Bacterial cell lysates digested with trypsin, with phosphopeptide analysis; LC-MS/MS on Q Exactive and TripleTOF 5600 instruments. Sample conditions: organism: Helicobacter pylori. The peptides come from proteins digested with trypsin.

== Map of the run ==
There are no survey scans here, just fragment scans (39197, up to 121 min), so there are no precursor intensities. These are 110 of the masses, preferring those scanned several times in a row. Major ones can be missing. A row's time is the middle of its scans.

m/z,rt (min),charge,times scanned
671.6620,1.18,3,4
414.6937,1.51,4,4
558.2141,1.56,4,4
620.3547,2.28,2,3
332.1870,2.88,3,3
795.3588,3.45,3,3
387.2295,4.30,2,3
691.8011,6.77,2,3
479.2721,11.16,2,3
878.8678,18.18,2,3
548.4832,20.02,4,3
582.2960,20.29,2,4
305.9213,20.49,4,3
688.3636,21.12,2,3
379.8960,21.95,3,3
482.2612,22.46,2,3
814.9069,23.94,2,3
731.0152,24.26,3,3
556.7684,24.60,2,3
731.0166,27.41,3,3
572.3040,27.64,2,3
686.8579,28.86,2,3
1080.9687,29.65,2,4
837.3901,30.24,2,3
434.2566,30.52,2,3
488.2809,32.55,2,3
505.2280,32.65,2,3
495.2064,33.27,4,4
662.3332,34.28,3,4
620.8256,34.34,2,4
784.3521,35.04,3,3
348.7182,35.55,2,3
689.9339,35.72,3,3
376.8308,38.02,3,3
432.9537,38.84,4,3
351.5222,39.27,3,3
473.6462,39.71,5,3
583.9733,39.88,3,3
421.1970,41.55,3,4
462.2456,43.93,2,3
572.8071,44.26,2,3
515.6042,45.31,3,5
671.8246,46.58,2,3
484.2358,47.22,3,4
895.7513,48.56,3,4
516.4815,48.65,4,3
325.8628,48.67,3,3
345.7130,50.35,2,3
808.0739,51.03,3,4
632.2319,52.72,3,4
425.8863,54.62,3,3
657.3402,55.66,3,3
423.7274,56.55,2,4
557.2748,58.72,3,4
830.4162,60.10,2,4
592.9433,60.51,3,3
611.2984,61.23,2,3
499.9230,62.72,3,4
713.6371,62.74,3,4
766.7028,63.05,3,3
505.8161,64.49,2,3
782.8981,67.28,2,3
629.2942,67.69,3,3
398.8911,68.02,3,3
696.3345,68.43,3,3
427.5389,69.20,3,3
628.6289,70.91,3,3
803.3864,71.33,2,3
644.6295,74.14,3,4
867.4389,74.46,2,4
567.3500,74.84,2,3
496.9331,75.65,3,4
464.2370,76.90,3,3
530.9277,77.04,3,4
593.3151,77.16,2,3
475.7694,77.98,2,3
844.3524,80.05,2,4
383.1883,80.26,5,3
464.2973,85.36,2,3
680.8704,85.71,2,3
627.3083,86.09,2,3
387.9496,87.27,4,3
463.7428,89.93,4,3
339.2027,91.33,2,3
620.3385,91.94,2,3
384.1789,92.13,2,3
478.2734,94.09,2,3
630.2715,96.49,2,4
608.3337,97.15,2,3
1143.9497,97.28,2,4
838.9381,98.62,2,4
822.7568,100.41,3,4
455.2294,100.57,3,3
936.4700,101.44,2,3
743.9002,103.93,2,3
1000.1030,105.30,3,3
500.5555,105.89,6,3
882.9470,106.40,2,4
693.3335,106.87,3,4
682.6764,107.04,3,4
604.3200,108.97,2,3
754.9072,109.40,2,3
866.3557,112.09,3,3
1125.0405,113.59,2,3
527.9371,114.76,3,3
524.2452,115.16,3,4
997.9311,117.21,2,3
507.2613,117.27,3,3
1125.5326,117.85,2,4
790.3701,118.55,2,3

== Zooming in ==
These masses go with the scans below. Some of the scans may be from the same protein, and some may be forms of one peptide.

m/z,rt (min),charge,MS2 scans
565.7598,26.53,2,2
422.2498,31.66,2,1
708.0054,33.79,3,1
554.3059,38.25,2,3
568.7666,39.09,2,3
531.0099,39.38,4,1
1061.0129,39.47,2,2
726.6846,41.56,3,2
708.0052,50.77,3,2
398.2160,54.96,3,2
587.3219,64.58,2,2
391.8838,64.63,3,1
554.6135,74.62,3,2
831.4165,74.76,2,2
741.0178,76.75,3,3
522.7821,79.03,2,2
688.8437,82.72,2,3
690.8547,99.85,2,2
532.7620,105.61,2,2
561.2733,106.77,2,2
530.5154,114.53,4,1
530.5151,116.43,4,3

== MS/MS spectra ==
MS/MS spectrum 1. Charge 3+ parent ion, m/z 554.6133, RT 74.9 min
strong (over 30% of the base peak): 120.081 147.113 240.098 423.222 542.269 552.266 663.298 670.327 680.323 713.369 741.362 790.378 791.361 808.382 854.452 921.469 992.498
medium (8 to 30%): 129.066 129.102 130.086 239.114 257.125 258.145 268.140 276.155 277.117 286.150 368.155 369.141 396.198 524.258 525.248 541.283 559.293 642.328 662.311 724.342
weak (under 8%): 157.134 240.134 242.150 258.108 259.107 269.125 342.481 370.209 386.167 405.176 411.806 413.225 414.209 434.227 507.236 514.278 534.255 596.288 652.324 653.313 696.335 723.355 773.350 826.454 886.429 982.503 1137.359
Best candidate: ERQQQALQQEFEK (99%)
Source protein: a variant or close relative of Sodium:calcium antiporter (EC547_03770, A0AB37V0X6)
Assigned peaks: 120.081 imm F, 129.102 y1-18, 130.086 y1-17, 147.113 y1, 240.098 int QE-18, 242.150 int LQ, 257.125 int QQ, 258.108 int QE, 258.145 y2-18, 259.107 int EF-18, 268.140 b2-18, 269.125 b2-17, 276.155 y2, 277.117 int EF, 286.150 b2, 368.155 int QQE-18, 370.209 int LQQ, 386.167 int QQE, 396.198 b3-18, 405.176 int QEF, 413.225 int RQQ, 414.209 b3, 423.222 y3, 524.258 b4-18, 534.255 y4-18, 541.283 int RQQQ, 542.269 b4, 552.266 y4, 642.328 a5, 662.311 y5-18, 663.298 y5-17, 670.327 b5, 680.323 y5, 713.369 a6, 723.355 b6-18, 724.342 b6-17, 741.362 b6, 790.378 y6-18, 791.361 y6-17, 808.382 y6, 826.454 a7, 854.452 b7, 921.469 y7, 982.503 b8, 992.498 y8

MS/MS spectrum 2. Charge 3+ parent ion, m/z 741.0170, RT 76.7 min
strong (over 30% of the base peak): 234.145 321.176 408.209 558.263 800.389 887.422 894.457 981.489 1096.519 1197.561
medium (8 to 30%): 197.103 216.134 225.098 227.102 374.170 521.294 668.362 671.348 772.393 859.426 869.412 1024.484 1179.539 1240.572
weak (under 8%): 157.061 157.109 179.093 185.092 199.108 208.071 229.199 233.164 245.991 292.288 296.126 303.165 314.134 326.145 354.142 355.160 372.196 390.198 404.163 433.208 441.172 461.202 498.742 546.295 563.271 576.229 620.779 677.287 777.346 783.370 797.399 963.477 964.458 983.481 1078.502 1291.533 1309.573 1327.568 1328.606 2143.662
Best candidate: RSSGE(+14.02)LENHTDSPEFISSSK (35%); RSSGELE(+14.02)NHTDSPEFISSSK (35%); R(+14.02)SSGELENHTDSPEFISSSK (15%)
The doubt is over which residue is modified.
Source protein: Sodium:calcium antiporter (EC547_03770, A0AB37V0X6)
Assigned peaks (first sequence): 185.092 int SP, 199.108 int PE-28, 216.134 y2-18, 227.102 int PE, 234.145 y2, 296.126 int SPE-18, 303.165 y3-18, 314.134 int SPE, 321.176 y3, 354.142 int HTD, 374.170 int PEF, 390.198 y4-18, 408.209 y4, 441.172 int HTDS, 461.202 int SPEF, 521.294 y5, 563.271 b10(2+), 620.779 b11(2+), 668.362 y6, 777.346 b14(2+), 797.399 y7, 859.426 a8, 869.412 b8-18, 887.422 b8, 894.457 y8, 963.477 y9-18, 964.458 y9-17, 981.489 y9, 1024.484 b9, 1078.502 y10-18, 1096.519 y10, 1179.539 y11-18, 1197.561 y11, 1240.572 b11, 1309.573 b12-18, 1327.568 b12

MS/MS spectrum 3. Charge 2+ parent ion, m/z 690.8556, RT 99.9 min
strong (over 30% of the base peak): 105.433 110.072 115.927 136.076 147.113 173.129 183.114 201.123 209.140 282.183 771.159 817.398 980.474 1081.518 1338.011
Best candidate: VTVTYADD(+57.02)QLAK (20%); VTVTYAD(+57.02)DQLAK (20%)
The doubt is over which residue is modified.
Source protein: DNA protection during starvation protein (dps, P43313), if the peptide is right
Assigned peaks (first sequence): 136.076 imm Y, 147.113 y1, 173.129 a2, 183.114 b2-18, 201.123 b2, 282.183 b3-18, 817.398 y7, 980.474 y8, 1081.518 y9

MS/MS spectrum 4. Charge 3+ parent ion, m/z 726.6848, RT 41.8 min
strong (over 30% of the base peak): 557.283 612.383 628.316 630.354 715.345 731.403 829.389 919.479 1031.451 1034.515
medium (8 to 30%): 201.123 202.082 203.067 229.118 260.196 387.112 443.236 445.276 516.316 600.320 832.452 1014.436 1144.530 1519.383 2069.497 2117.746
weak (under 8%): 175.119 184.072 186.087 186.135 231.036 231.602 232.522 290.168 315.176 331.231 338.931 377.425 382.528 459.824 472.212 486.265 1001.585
Best candidate: (+57.02)-RTQNASNSDLDSTTNANALK (75%)
Source protein: Sodium:calcium antiporter (EC547_03770, A0AB37V0X6), if the peptide is right
Assigned peaks: 184.072 int SN-18, 186.087 int NA, 186.135 a1, 201.123 int DL-28, 202.082 int SN, 203.067 int SD, 229.118 int DL, 260.196 y2, 315.176 b2, 331.231 y3, 443.236 b3, 445.276 y4, 516.316 y5, 557.283 b4, 600.320 a5, 628.316 b5, 630.354 y6, 715.345 b6, 731.403 y7, 829.389 b7, 832.452 y8, 919.479 y9, 1014.436 b9-17, 1031.451 b9, 1034.515 y10, 1144.530 b10

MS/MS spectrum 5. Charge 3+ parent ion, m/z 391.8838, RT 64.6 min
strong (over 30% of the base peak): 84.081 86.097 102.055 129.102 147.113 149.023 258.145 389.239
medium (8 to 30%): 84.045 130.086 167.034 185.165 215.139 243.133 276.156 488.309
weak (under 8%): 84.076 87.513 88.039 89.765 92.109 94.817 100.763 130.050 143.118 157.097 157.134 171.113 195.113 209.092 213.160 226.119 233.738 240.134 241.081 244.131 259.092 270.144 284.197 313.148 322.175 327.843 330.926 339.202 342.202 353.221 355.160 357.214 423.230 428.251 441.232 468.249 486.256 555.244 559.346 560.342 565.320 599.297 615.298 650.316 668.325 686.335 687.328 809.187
Best candidate: DKIEEAVIEK (99%)
Source protein: ATP-dependent protease ATPase subunit HslU (hslU, O25254)
Assigned peaks: 84.045 imm E-18, 84.081 imm K-17, 86.097 imm L/I, 88.039 a1, 102.055 imm E, 129.102 y1-18, 130.086 y1-17, 143.118 int AV-28, 147.113 y1, 171.113 int AV, 185.165 int VI-28, 213.160 int VI, 215.139 int IE-28, 226.119 b2-18, 241.081 int EE-18, 243.133 int IE, 244.131 b2, 258.145 y2-18, 259.092 int EE, 276.156 y2, 284.197 int AVI, 339.202 b3-18, 342.202 int VIE, 357.214 b3, 389.239 y3, 441.232 b8-17(2+), 468.249 b4-18, 486.256 b4, 488.309 y4, 559.346 y5, 615.298 b5, 668.325 b6-18, 686.335 b6

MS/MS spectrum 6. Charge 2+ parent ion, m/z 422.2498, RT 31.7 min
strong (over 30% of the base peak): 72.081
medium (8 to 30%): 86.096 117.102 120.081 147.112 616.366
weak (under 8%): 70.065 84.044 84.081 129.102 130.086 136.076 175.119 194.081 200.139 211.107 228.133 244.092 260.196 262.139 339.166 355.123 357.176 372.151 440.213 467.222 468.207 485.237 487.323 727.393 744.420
Best candidate: VQENLIK (99%)
Source protein: ATP-dependent protease ATPase subunit HslU (hslU, O25254)
Assigned peaks: 72.081 imm V, 84.044 imm E-18, 84.081 imm K-17, 86.096 imm L/I, 129.102 y1-18, 130.086 y1-17, 147.112 y1, 200.139 a2, 211.107 b2-17, 228.133 b2, 244.092 int EN, 260.196 y2, 339.166 b3-18, 357.176 b3, 372.151 int QEN, 485.237 int QENL, 487.323 y4, 616.366 y5, 727.393 y6-17, 744.420 y6

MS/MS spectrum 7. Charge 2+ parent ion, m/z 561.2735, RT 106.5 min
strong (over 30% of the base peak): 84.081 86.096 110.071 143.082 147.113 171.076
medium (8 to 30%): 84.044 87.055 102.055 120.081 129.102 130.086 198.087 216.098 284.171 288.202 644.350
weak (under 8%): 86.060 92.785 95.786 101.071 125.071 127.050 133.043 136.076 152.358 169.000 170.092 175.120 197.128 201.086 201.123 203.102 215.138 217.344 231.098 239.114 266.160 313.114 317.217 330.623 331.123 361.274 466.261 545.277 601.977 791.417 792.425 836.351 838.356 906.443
Best candidate: (+57.02)-GTDFFNVHK (70%)
Source protein: DNA protection during starvation protein (dps, P43313), if the peptide is right
Assigned peaks: 84.081 imm K-17, 87.055 a1, 110.071 imm H, 120.081 imm F, 129.102 y1-18, 130.086 y1-17, 147.113 y1, 198.087 b2-18, 216.098 b2, 266.160 y2-18, 284.171 y2, 313.114 b3-18, 331.123 b3, 644.350 y5, 791.417 y6, 792.425 y6 isotope, 906.443 y7

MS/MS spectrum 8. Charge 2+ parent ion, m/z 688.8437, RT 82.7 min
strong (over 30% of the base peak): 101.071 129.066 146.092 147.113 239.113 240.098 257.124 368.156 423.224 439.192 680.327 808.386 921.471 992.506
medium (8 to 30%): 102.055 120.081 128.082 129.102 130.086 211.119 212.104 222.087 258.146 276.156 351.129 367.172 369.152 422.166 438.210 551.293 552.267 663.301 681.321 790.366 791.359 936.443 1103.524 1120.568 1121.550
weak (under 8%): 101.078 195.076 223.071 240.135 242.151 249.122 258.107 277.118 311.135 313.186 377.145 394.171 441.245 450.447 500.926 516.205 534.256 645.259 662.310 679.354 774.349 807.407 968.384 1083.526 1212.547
Compared with scan 1, the neutral mass is about 285.15 Da lighter. The peaks in common include that scan's y1, y2, y3, y4, y5, y6, y7 and y8. Shifted by that mass: that scan's b4 to 257.124 (b2 here).
Best candidate: QQQALQQEFEK (99%)
Source protein: Sodium:calcium antiporter (EC547_03770, A0AB37V0X6)
Assigned peaks: 101.071 a1, 102.055 imm E, 120.081 imm F, 129.102 y1-18, 130.086 y1-17, 147.113 y1, 239.113 b2-18, 240.098 b2-17, 242.151 int LQ, 249.122 int EF-28, 257.124 b2, 258.107 int QE, 258.146 y2-18, 276.156 y2, 277.118 int EF, 313.186 int QAL, 367.172 b3-18, 368.156 b3-17, 423.224 y3, 438.210 b4-18, 439.192 b4-17, 441.245 int QQAL, 534.256 y4-18, 551.293 b5-18, 552.267 y4, 662.310 y5-18, 663.301 y5-17, 679.354 b6-18, 680.327 y5, 790.366 y6-18, 791.359 y6-17, 807.407 b7-18, 808.386 y6, 921.471 y7, 992.506 y8, 1083.526 b9-18, 1120.568 y9

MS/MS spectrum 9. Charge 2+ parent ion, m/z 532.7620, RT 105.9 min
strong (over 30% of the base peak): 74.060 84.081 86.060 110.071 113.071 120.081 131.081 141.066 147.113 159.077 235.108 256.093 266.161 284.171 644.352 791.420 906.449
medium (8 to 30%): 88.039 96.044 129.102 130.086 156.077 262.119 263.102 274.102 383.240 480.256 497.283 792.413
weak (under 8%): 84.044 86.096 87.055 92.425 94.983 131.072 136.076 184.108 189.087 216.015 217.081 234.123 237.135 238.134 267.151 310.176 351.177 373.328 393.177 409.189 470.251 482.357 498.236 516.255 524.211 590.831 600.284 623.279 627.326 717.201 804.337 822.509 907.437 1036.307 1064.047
Best candidate: GTDFFNVHK (99%)
Source protein: DNA protection during starvation protein (dps, P43313)
Assigned peaks: 74.060 imm T, 84.081 imm K-17, 87.055 imm N, 88.039 imm D, 110.071 imm H, 120.081 imm F, 129.102 y1-18, 130.086 y1-17, 131.081 a2, 141.066 b2-18, 147.113 y1, 159.077 b2, 189.087 int TD-28, 217.081 int TD, 234.123 int FN-28, 235.108 int DF-28, 237.135 int VH, 256.093 b3-18, 262.119 int FN, 263.102 int DF, 266.161 y2-18, 274.102 b3, 284.171 y2, 351.177 int NVH, 383.240 y3, 409.189 int FFN, 480.256 y4-17, 497.283 y4, 524.211 int DFFN, 627.326 y5-17, 644.352 y5, 791.420 y6, 906.449 y7

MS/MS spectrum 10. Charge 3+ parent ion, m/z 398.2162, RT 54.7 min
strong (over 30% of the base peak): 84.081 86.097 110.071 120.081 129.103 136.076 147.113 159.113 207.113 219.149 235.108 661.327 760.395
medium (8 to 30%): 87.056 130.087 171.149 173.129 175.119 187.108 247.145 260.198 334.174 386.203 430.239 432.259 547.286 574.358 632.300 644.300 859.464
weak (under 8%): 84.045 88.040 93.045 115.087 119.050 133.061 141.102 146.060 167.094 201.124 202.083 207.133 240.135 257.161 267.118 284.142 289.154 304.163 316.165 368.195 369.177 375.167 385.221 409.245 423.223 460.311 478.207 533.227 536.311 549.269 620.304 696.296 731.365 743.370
Best candidate: VSFVVNDREK (99%)
Source protein: Sodium:calcium antiporter (EC547_03770, A0AB37V0X6)
Assigned peaks: 84.045 imm E-18, 84.081 imm K-17, 87.056 imm N, 88.040 imm D, 120.081 imm F, 129.103 y1-18, 130.087 y1-17, 147.113 y1, 159.113 a2, 187.108 b2, 316.165 b3-18, 334.174 b3, 430.239 y7(2+), 432.259 y3, 547.286 y4, 644.300 y5-17, 661.327 y5, 743.370 b7-18, 760.395 y6, 859.464 y7

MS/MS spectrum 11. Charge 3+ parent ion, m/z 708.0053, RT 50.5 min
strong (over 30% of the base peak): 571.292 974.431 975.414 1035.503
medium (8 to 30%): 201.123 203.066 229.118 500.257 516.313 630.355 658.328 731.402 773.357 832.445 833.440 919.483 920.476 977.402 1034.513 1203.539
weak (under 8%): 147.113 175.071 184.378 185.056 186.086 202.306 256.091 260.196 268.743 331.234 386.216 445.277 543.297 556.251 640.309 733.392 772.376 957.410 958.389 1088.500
Best candidate: RTQNASN(+0.98)SDLDSTTNANALK (95%)
Source protein: Sodium:calcium antiporter (EC547_03770, A0AB37V0X6)
Assigned peaks: 147.113 y1, 175.071 int SN(+0.98)-28, 185.056 int SN(+0.98)-18, 186.086 int NA, 201.123 int DL-28, 203.066 int SN(+0.98), 229.118 int DL, 260.196 y2, 331.234 y3, 386.216 b3, 445.277 y4, 500.257 b4, 516.313 y5, 543.297 a5, 571.292 b5, 630.355 y6, 640.309 b6-18, 658.328 b6, 731.402 y7, 773.357 b7, 832.445 y8, 919.483 y9, 957.410 b9-18, 958.389 b9-17, 975.414 b9, 1034.513 y10, 1088.500 b10, 1203.539 b11

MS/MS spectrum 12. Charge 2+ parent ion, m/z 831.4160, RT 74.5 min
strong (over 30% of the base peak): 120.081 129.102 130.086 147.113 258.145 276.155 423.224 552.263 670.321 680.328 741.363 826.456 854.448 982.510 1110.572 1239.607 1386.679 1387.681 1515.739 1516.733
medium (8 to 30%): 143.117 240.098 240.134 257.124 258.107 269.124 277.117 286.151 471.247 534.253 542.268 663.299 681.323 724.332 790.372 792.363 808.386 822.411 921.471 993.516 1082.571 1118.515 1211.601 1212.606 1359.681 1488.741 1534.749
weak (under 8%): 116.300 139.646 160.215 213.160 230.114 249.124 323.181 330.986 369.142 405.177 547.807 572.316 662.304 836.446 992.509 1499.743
The same neutral mass as scan 1, in a different charge state and at about the same time. The peaks in common include scan 1's y1, y2, y3, y4, y5, y6, y7 and y8.
Best candidate: ERQQQALQQEFEK (99%)
Source protein: a variant or close relative of Sodium:calcium antiporter (EC547_03770, A0AB37V0X6)
Assigned peaks: 120.081 imm F, 129.102 y1-18, 130.086 y1-17, 147.113 y1, 230.114 int QE-28, 240.098 int QE-18, 249.124 int EF-28, 257.124 int QQ, 258.107 int QE, 258.145 y2-18, 269.124 b2-17, 276.155 y2, 277.117 int EF, 286.151 b2, 405.177 int QEF, 423.224 y3, 534.253 y4-18, 542.268 b4, 552.263 y4, 662.304 y5-18, 663.299 y5-17, 670.321 b5, 680.328 y5, 724.332 b6-17, 741.363 b6, 790.372 y6-18, 808.386 y6, 822.411 p-18(2+), 826.456 a7, 836.446 b7-18, 854.448 b7, 921.471 y7, 982.510 b8, 992.509 y8, 1082.571 a9, 1110.572 b9, 1239.607 b10, 1386.679 b11, 1387.681 b11 isotope, 1515.739 b12, 1516.733 b12 isotope

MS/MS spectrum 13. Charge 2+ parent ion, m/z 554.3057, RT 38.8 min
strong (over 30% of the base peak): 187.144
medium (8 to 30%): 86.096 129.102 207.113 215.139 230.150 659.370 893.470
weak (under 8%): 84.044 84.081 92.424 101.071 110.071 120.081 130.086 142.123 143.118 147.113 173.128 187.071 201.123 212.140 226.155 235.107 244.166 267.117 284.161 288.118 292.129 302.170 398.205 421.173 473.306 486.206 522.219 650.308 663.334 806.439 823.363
Best candidate: TISFGETKPK (99%)
Source protein: Outer membrane protein Omp18 (HK440_06255, A0A2T6R3Y4)
Assigned peaks: 84.044 imm E-18, 84.081 imm K-17, 86.096 imm L/I, 120.081 imm F, 129.102 y1-18, 130.086 y1-17, 147.113 y1, 173.128 int IS-28, 187.071 int GE, 187.144 a2, 201.123 int IS, 207.113 int SF-28, 212.140 int TK-18, 215.139 b2, 226.155 y2-18, 230.150 int TK, 235.107 int SF, 244.166 y2, 284.161 b3-18, 288.118 int GET, 292.129 int SFG, 302.170 b3, 421.173 int SFGE, 473.306 y4, 659.370 y6, 806.439 y7, 893.470 y8

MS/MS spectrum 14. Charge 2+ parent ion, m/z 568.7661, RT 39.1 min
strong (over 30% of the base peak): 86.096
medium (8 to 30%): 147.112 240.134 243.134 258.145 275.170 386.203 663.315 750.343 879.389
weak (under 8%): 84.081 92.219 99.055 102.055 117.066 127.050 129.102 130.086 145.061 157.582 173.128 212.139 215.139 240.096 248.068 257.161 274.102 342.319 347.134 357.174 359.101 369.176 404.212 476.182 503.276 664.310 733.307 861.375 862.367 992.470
Best candidate: GSLESC(+57.02)VEQK (99%)
Source protein: Sodium:calcium antiporter (EC547_03770, A0AB37V0X6)
Assigned peaks: 84.081 imm K-17, 86.096 imm L/I, 102.055 imm E, 117.066 a2, 127.050 b2-18, 129.102 y1-18, 130.086 y1-17, 145.061 b2, 147.112 y1, 215.139 int LE-28, 240.134 b3-18, 243.134 int LE, 248.068 int SC(+57.02), 257.161 y2-18, 258.145 b3, 275.170 y2, 357.174 int VEQ, 369.176 b4-18, 386.203 y3-18, 404.212 y3, 476.182 int ESC(+57.02)V, 503.276 y4, 663.315 y5, 733.307 b7, 750.343 y6, 861.375 y7-18, 862.367 b8, 879.389 y7, 992.470 y8

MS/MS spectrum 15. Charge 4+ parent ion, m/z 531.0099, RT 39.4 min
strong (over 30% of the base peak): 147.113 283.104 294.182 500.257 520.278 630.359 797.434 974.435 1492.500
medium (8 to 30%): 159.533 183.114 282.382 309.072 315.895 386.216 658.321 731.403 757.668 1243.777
Compared with scan 11, this peptide measures about 0.98 Da lighter. Recurring here: scan 11's b3, b4, b6, y1, y6 and y7. Moved by the same mass: that scan's b9 to 974.435.
Best candidate: RTQNASNSDLDSTTNANALK (90%)
Source protein: Sodium:calcium antiporter (EC547_03770, A0AB37V0X6)
Assigned peaks: 147.113 y1, 386.216 b3, 500.257 b4, 630.359 y6, 658.321 b6, 731.403 y7, 974.435 b9

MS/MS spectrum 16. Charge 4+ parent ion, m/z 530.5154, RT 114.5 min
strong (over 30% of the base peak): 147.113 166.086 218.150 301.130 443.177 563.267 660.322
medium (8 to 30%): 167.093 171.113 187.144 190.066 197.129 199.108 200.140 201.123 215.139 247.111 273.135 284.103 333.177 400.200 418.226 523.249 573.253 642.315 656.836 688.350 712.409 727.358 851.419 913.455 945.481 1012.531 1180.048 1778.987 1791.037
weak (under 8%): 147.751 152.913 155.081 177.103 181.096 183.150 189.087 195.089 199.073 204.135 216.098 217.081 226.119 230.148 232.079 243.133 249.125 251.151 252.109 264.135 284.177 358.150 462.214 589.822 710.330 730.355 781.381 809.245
Best candidate: YHVSGLH(+57.02)HGPIGFPTEDAK (60%); YHVSGLHH(+57.02)GPIGFPTEDAK (10%)
The doubt is over which residue is modified.
Source protein: 2-oxoglutarate synthase subunit alpha (BIZ48_02815, A0A0K9MSJ2), if the peptide is right
Assigned peaks (first sequence): 147.113 y1, 155.081 int GP, 167.093 y3(2+), 171.113 int GL, 181.096 int PT-18, 195.089 int HG, 199.108 int PT, 200.140 y2-18, 201.123 y2-17, 218.150 y2, 273.135 a2, 301.130 b2, 333.177 y3, 400.200 b3, 443.177 int PTED, 462.214 y4, 523.249 b9(2+), 563.267 y5, 642.315 y6-18, 656.836 b12(2+), 660.322 y6, 730.355 b13(2+), 851.419 b7

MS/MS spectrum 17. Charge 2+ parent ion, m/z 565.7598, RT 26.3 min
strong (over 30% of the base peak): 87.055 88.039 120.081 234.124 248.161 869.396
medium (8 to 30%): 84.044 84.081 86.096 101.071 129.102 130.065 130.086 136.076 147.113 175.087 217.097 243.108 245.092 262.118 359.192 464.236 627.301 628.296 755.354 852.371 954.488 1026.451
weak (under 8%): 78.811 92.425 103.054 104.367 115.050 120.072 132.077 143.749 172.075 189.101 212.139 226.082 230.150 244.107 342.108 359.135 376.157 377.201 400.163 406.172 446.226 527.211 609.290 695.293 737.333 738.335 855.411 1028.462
Best candidate: NFNQYSETK (99%)
Source protein: Sodium:calcium antiporter (EC547_03770, A0AB37V0X6)
Assigned peaks: 84.044 imm E-18, 84.081 imm K-17, 87.055 a1, 101.071 imm Q, 120.081 imm F, 129.102 y1-18, 130.086 y1-17, 136.076 imm Y, 147.113 y1, 230.150 y2-18, 234.124 a2, 243.108 int NQ, 244.107 b2-18, 245.092 b2-17, 248.161 y2, 262.118 b2, 359.135 b3-17, 359.192 y3-18, 376.157 b3, 377.201 y3, 406.172 int NQY, 446.226 y4-18, 464.236 y4, 609.290 y5-18, 627.301 y5, 737.333 y6-18, 738.335 y6-17, 755.354 y6, 852.371 y7-17, 869.396 y7

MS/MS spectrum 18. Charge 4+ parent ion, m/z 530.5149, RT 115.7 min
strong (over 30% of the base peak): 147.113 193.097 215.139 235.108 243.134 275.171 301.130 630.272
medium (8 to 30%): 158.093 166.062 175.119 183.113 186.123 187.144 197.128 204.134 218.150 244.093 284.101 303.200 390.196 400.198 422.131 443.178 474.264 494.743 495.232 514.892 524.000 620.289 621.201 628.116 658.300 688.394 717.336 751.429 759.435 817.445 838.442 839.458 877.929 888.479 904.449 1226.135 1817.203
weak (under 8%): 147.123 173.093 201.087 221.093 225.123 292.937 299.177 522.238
Best candidate: YHVSGLHHGPIGFPTEDAK(+57.02) (20%); YHVSGLHHGPIGFPTED(+57.02)AK (15%)
The doubt is over which residue is modified.
Source protein: 2-oxoglutarate synthase subunit alpha (BIZ48_02815, A0A0K9MSJ2), if the peptide is right
Assigned peaks (first sequence): 186.123 y1-18, 204.134 y1, 275.171 y2, 301.130 b2, 390.196 y3, 400.198 b3, 443.178 int PTED, 494.743 b9(2+), 620.289 y5, 717.336 y6

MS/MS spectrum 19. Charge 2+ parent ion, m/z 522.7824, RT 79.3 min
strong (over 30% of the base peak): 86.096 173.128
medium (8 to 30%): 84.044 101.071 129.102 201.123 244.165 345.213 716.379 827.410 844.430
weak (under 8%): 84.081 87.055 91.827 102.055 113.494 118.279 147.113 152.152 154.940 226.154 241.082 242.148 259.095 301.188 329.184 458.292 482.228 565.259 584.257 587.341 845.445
Best candidate: SLQEEITPK (99%)
Source protein: ATP-dependent protease ATPase subunit HslU (hslU, O25254)
Assigned peaks: 84.044 imm E-18, 84.081 imm K-17, 86.096 imm L/I, 101.071 imm Q, 102.055 imm E, 129.102 y1-18, 147.113 y1, 173.128 a2, 201.123 b2, 226.154 y2-18, 241.082 int EE-18, 242.148 int LQ, 244.165 y2, 259.095 int EE, 301.188 a3, 329.184 b3, 345.213 y3, 458.292 y4, 587.341 y5, 716.379 y6, 827.410 y7-17, 844.430 y7

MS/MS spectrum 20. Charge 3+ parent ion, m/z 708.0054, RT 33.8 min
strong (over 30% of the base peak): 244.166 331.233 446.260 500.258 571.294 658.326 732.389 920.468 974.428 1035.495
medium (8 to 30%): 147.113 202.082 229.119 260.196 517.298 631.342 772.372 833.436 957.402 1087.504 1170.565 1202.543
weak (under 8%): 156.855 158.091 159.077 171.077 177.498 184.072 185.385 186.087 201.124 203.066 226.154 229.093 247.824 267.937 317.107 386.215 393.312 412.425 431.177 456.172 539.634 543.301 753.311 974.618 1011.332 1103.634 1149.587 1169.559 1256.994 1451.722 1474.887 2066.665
The same precursor as scan 11, but 17 min earlier. A modification may sit on another residue here, which would move the fragments between the two sites. Recurring here: that scan's b3, b4, b5, b6, y1, y2 and y3.
Best candidate: RTQNASNSDLDSTTNAN(+0.98)ALK (99%)
Source protein: Sodium:calcium antiporter (EC547_03770, A0AB37V0X6)
Assigned peaks: 147.113 y1, 158.091 int NA-28, 159.077 int AS, 184.072 int SN-18, 186.087 int NA, 201.124 int DL-28, 202.082 int SN, 203.066 int SD, 229.119 int DL, 260.196 y2, 317.107 int NSD, 331.233 y3, 386.215 b3, 431.177 int SDLD, 446.260 y4, 500.258 b4, 517.298 y5, 543.301 a5, 571.294 b5, 631.342 y6, 658.326 b6, 732.389 y7, 772.372 b7, 833.436 y8, 920.468 y9, 957.402 b9-17, 974.428 b9, 1035.495 y10, 1087.504 b10, 1202.543 b11

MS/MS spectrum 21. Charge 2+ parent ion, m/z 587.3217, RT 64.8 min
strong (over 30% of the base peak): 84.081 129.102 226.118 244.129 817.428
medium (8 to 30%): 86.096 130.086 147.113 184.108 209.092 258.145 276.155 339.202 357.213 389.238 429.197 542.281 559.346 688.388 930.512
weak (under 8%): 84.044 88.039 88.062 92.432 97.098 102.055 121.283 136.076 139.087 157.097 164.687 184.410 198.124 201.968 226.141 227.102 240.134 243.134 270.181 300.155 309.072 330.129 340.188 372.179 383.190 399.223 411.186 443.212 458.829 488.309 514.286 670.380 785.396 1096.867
Same neutral mass as scan 5, in a different charge state and at about the same time. The peaks in common include that scan's b2, b3, y1, y2, y3, y4 and y5.
Best candidate: DKIEEAVIEK (99%)
Source protein: ATP-dependent protease ATPase subunit HslU (hslU, O25254)
Assigned peaks: 84.044 imm E-18, 84.081 imm K-17, 86.096 imm L/I, 88.039 a1, 102.055 imm E, 129.102 y1-18, 130.086 y1-17, 147.113 y1, 226.118 b2-18, 227.102 b2-17, 243.134 int IE, 244.129 b2, 258.145 y2-18, 276.155 y2, 300.155 int EAV, 330.129 int EEA, 339.202 b3-18, 340.188 b3-17, 357.213 b3, 372.179 int IEE, 389.238 y3, 429.197 int EEAV, 443.212 int IEEA, 488.309 y4, 559.346 y5, 670.380 y6-18, 688.388 y6, 785.396 b7, 817.428 y7, 930.512 y8

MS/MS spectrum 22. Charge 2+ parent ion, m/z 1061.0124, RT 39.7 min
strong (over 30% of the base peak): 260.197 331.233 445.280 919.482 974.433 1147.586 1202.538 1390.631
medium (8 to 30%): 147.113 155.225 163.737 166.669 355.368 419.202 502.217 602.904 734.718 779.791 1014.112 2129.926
Against scan 11, the neutral mass is about 0.98 Da lighter. Shared peaks include that scan's y1, y2, y3, y4 and y9. Shifted by that mass: that scan's b9 to 974.433, b11 to 1202.538.
Best candidate: RTQNASNSDLDSTTNANALK (90%)
Source protein: Sodium:calcium antiporter (EC547_03770, A0AB37V0X6)
Assigned peaks: 147.113 y1, 260.197 y2, 331.233 y3, 445.280 y4, 919.482 y9, 974.433 b9, 1147.586 y11, 1202.538 b11, 1390.631 b13

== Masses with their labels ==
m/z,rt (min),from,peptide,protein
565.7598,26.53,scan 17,NFNQYSETK,Sodium:calcium antiporter (A0AB37V0X6)
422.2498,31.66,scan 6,VQENLIK,hslU
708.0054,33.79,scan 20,RTQNASNSDLDSTTNAN(+0.98)ALK,Sodium:calcium antiporter (A0AB37V0X6)
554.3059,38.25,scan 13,TISFGETKPK,Outer membrane protein Omp18 (A0A2T6R3Y4)
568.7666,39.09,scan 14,GSLESC(+57.02)VEQK,Sodium:calcium antiporter (A0AB37V0X6)
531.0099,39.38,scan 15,RTQNASNSDLDSTTNANALK,Sodium:calcium antiporter (A0AB37V0X6)
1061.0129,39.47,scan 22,RTQNASNSDLDSTTNANALK,Sodium:calcium antiporter (A0AB37V0X6)
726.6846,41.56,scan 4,(+57.02)-RTQNASNSDLDSTTNANALK (uncertain),"Sodium:calcium antiporter (A0AB37V0X6), if the peptide is right"
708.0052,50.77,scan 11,RTQNASN(+0.98)SDLDSTTNANALK,Sodium:calcium antiporter (A0AB37V0X6)
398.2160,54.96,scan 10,VSFVVNDREK,Sodium:calcium antiporter (A0AB37V0X6)
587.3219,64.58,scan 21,DKIEEAVIEK,hslU
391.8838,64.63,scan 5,DKIEEAVIEK,hslU
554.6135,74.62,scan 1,ERQQQALQQEFEK,a variant or close relative of Sodium:calcium antiporter (A0AB37V0X6)
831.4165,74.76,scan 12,ERQQQALQQEFEK,a variant or close relative of Sodium:calcium antiporter (A0AB37V0X6)
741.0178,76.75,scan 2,RSSGE(+14.02)LENHTDSPEFISSSK (site uncertain),Sodium:calcium antiporter (A0AB37V0X6)
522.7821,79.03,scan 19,SLQEEITPK,hslU
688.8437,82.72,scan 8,QQQALQQEFEK,Sodium:calcium antiporter (A0AB37V0X6)
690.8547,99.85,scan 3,VTVTYADD(+57.02)QLAK (only a guess),"dps, if the peptide is right"
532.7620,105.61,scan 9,GTDFFNVHK,dps
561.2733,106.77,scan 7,(+57.02)-GTDFFNVHK (uncertain),"dps, if the peptide is right"
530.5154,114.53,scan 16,YHVSGLH(+57.02)HGPIGFPTEDAK (uncertain),"2-oxoglutarate synthase subunit alpha (A0A0K9MSJ2), if the peptide is right"
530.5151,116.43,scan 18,YHVSGLHHGPIGFPTEDAK(+57.02) (only a guess),"2-oxoglutarate synthase subunit alpha (A0A0K9MSJ2), if the peptide is right"

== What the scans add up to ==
- Scans 1, 2, 8, 10, 11, 12, 14, 15, 17, 20 and 22: 7 peptides of Sodium:calcium antiporter (EC547_03770, A0AB37V0X6) or of its close relatives. Scan 4 may belong here too.
- Scans 5, 6, 19 and 21: 3 peptides of ATP-dependent protease ATPase subunit HslU (hslU, O25254). These scans cover residues 45-53, 123-132 and 196-202 of its 443 residues.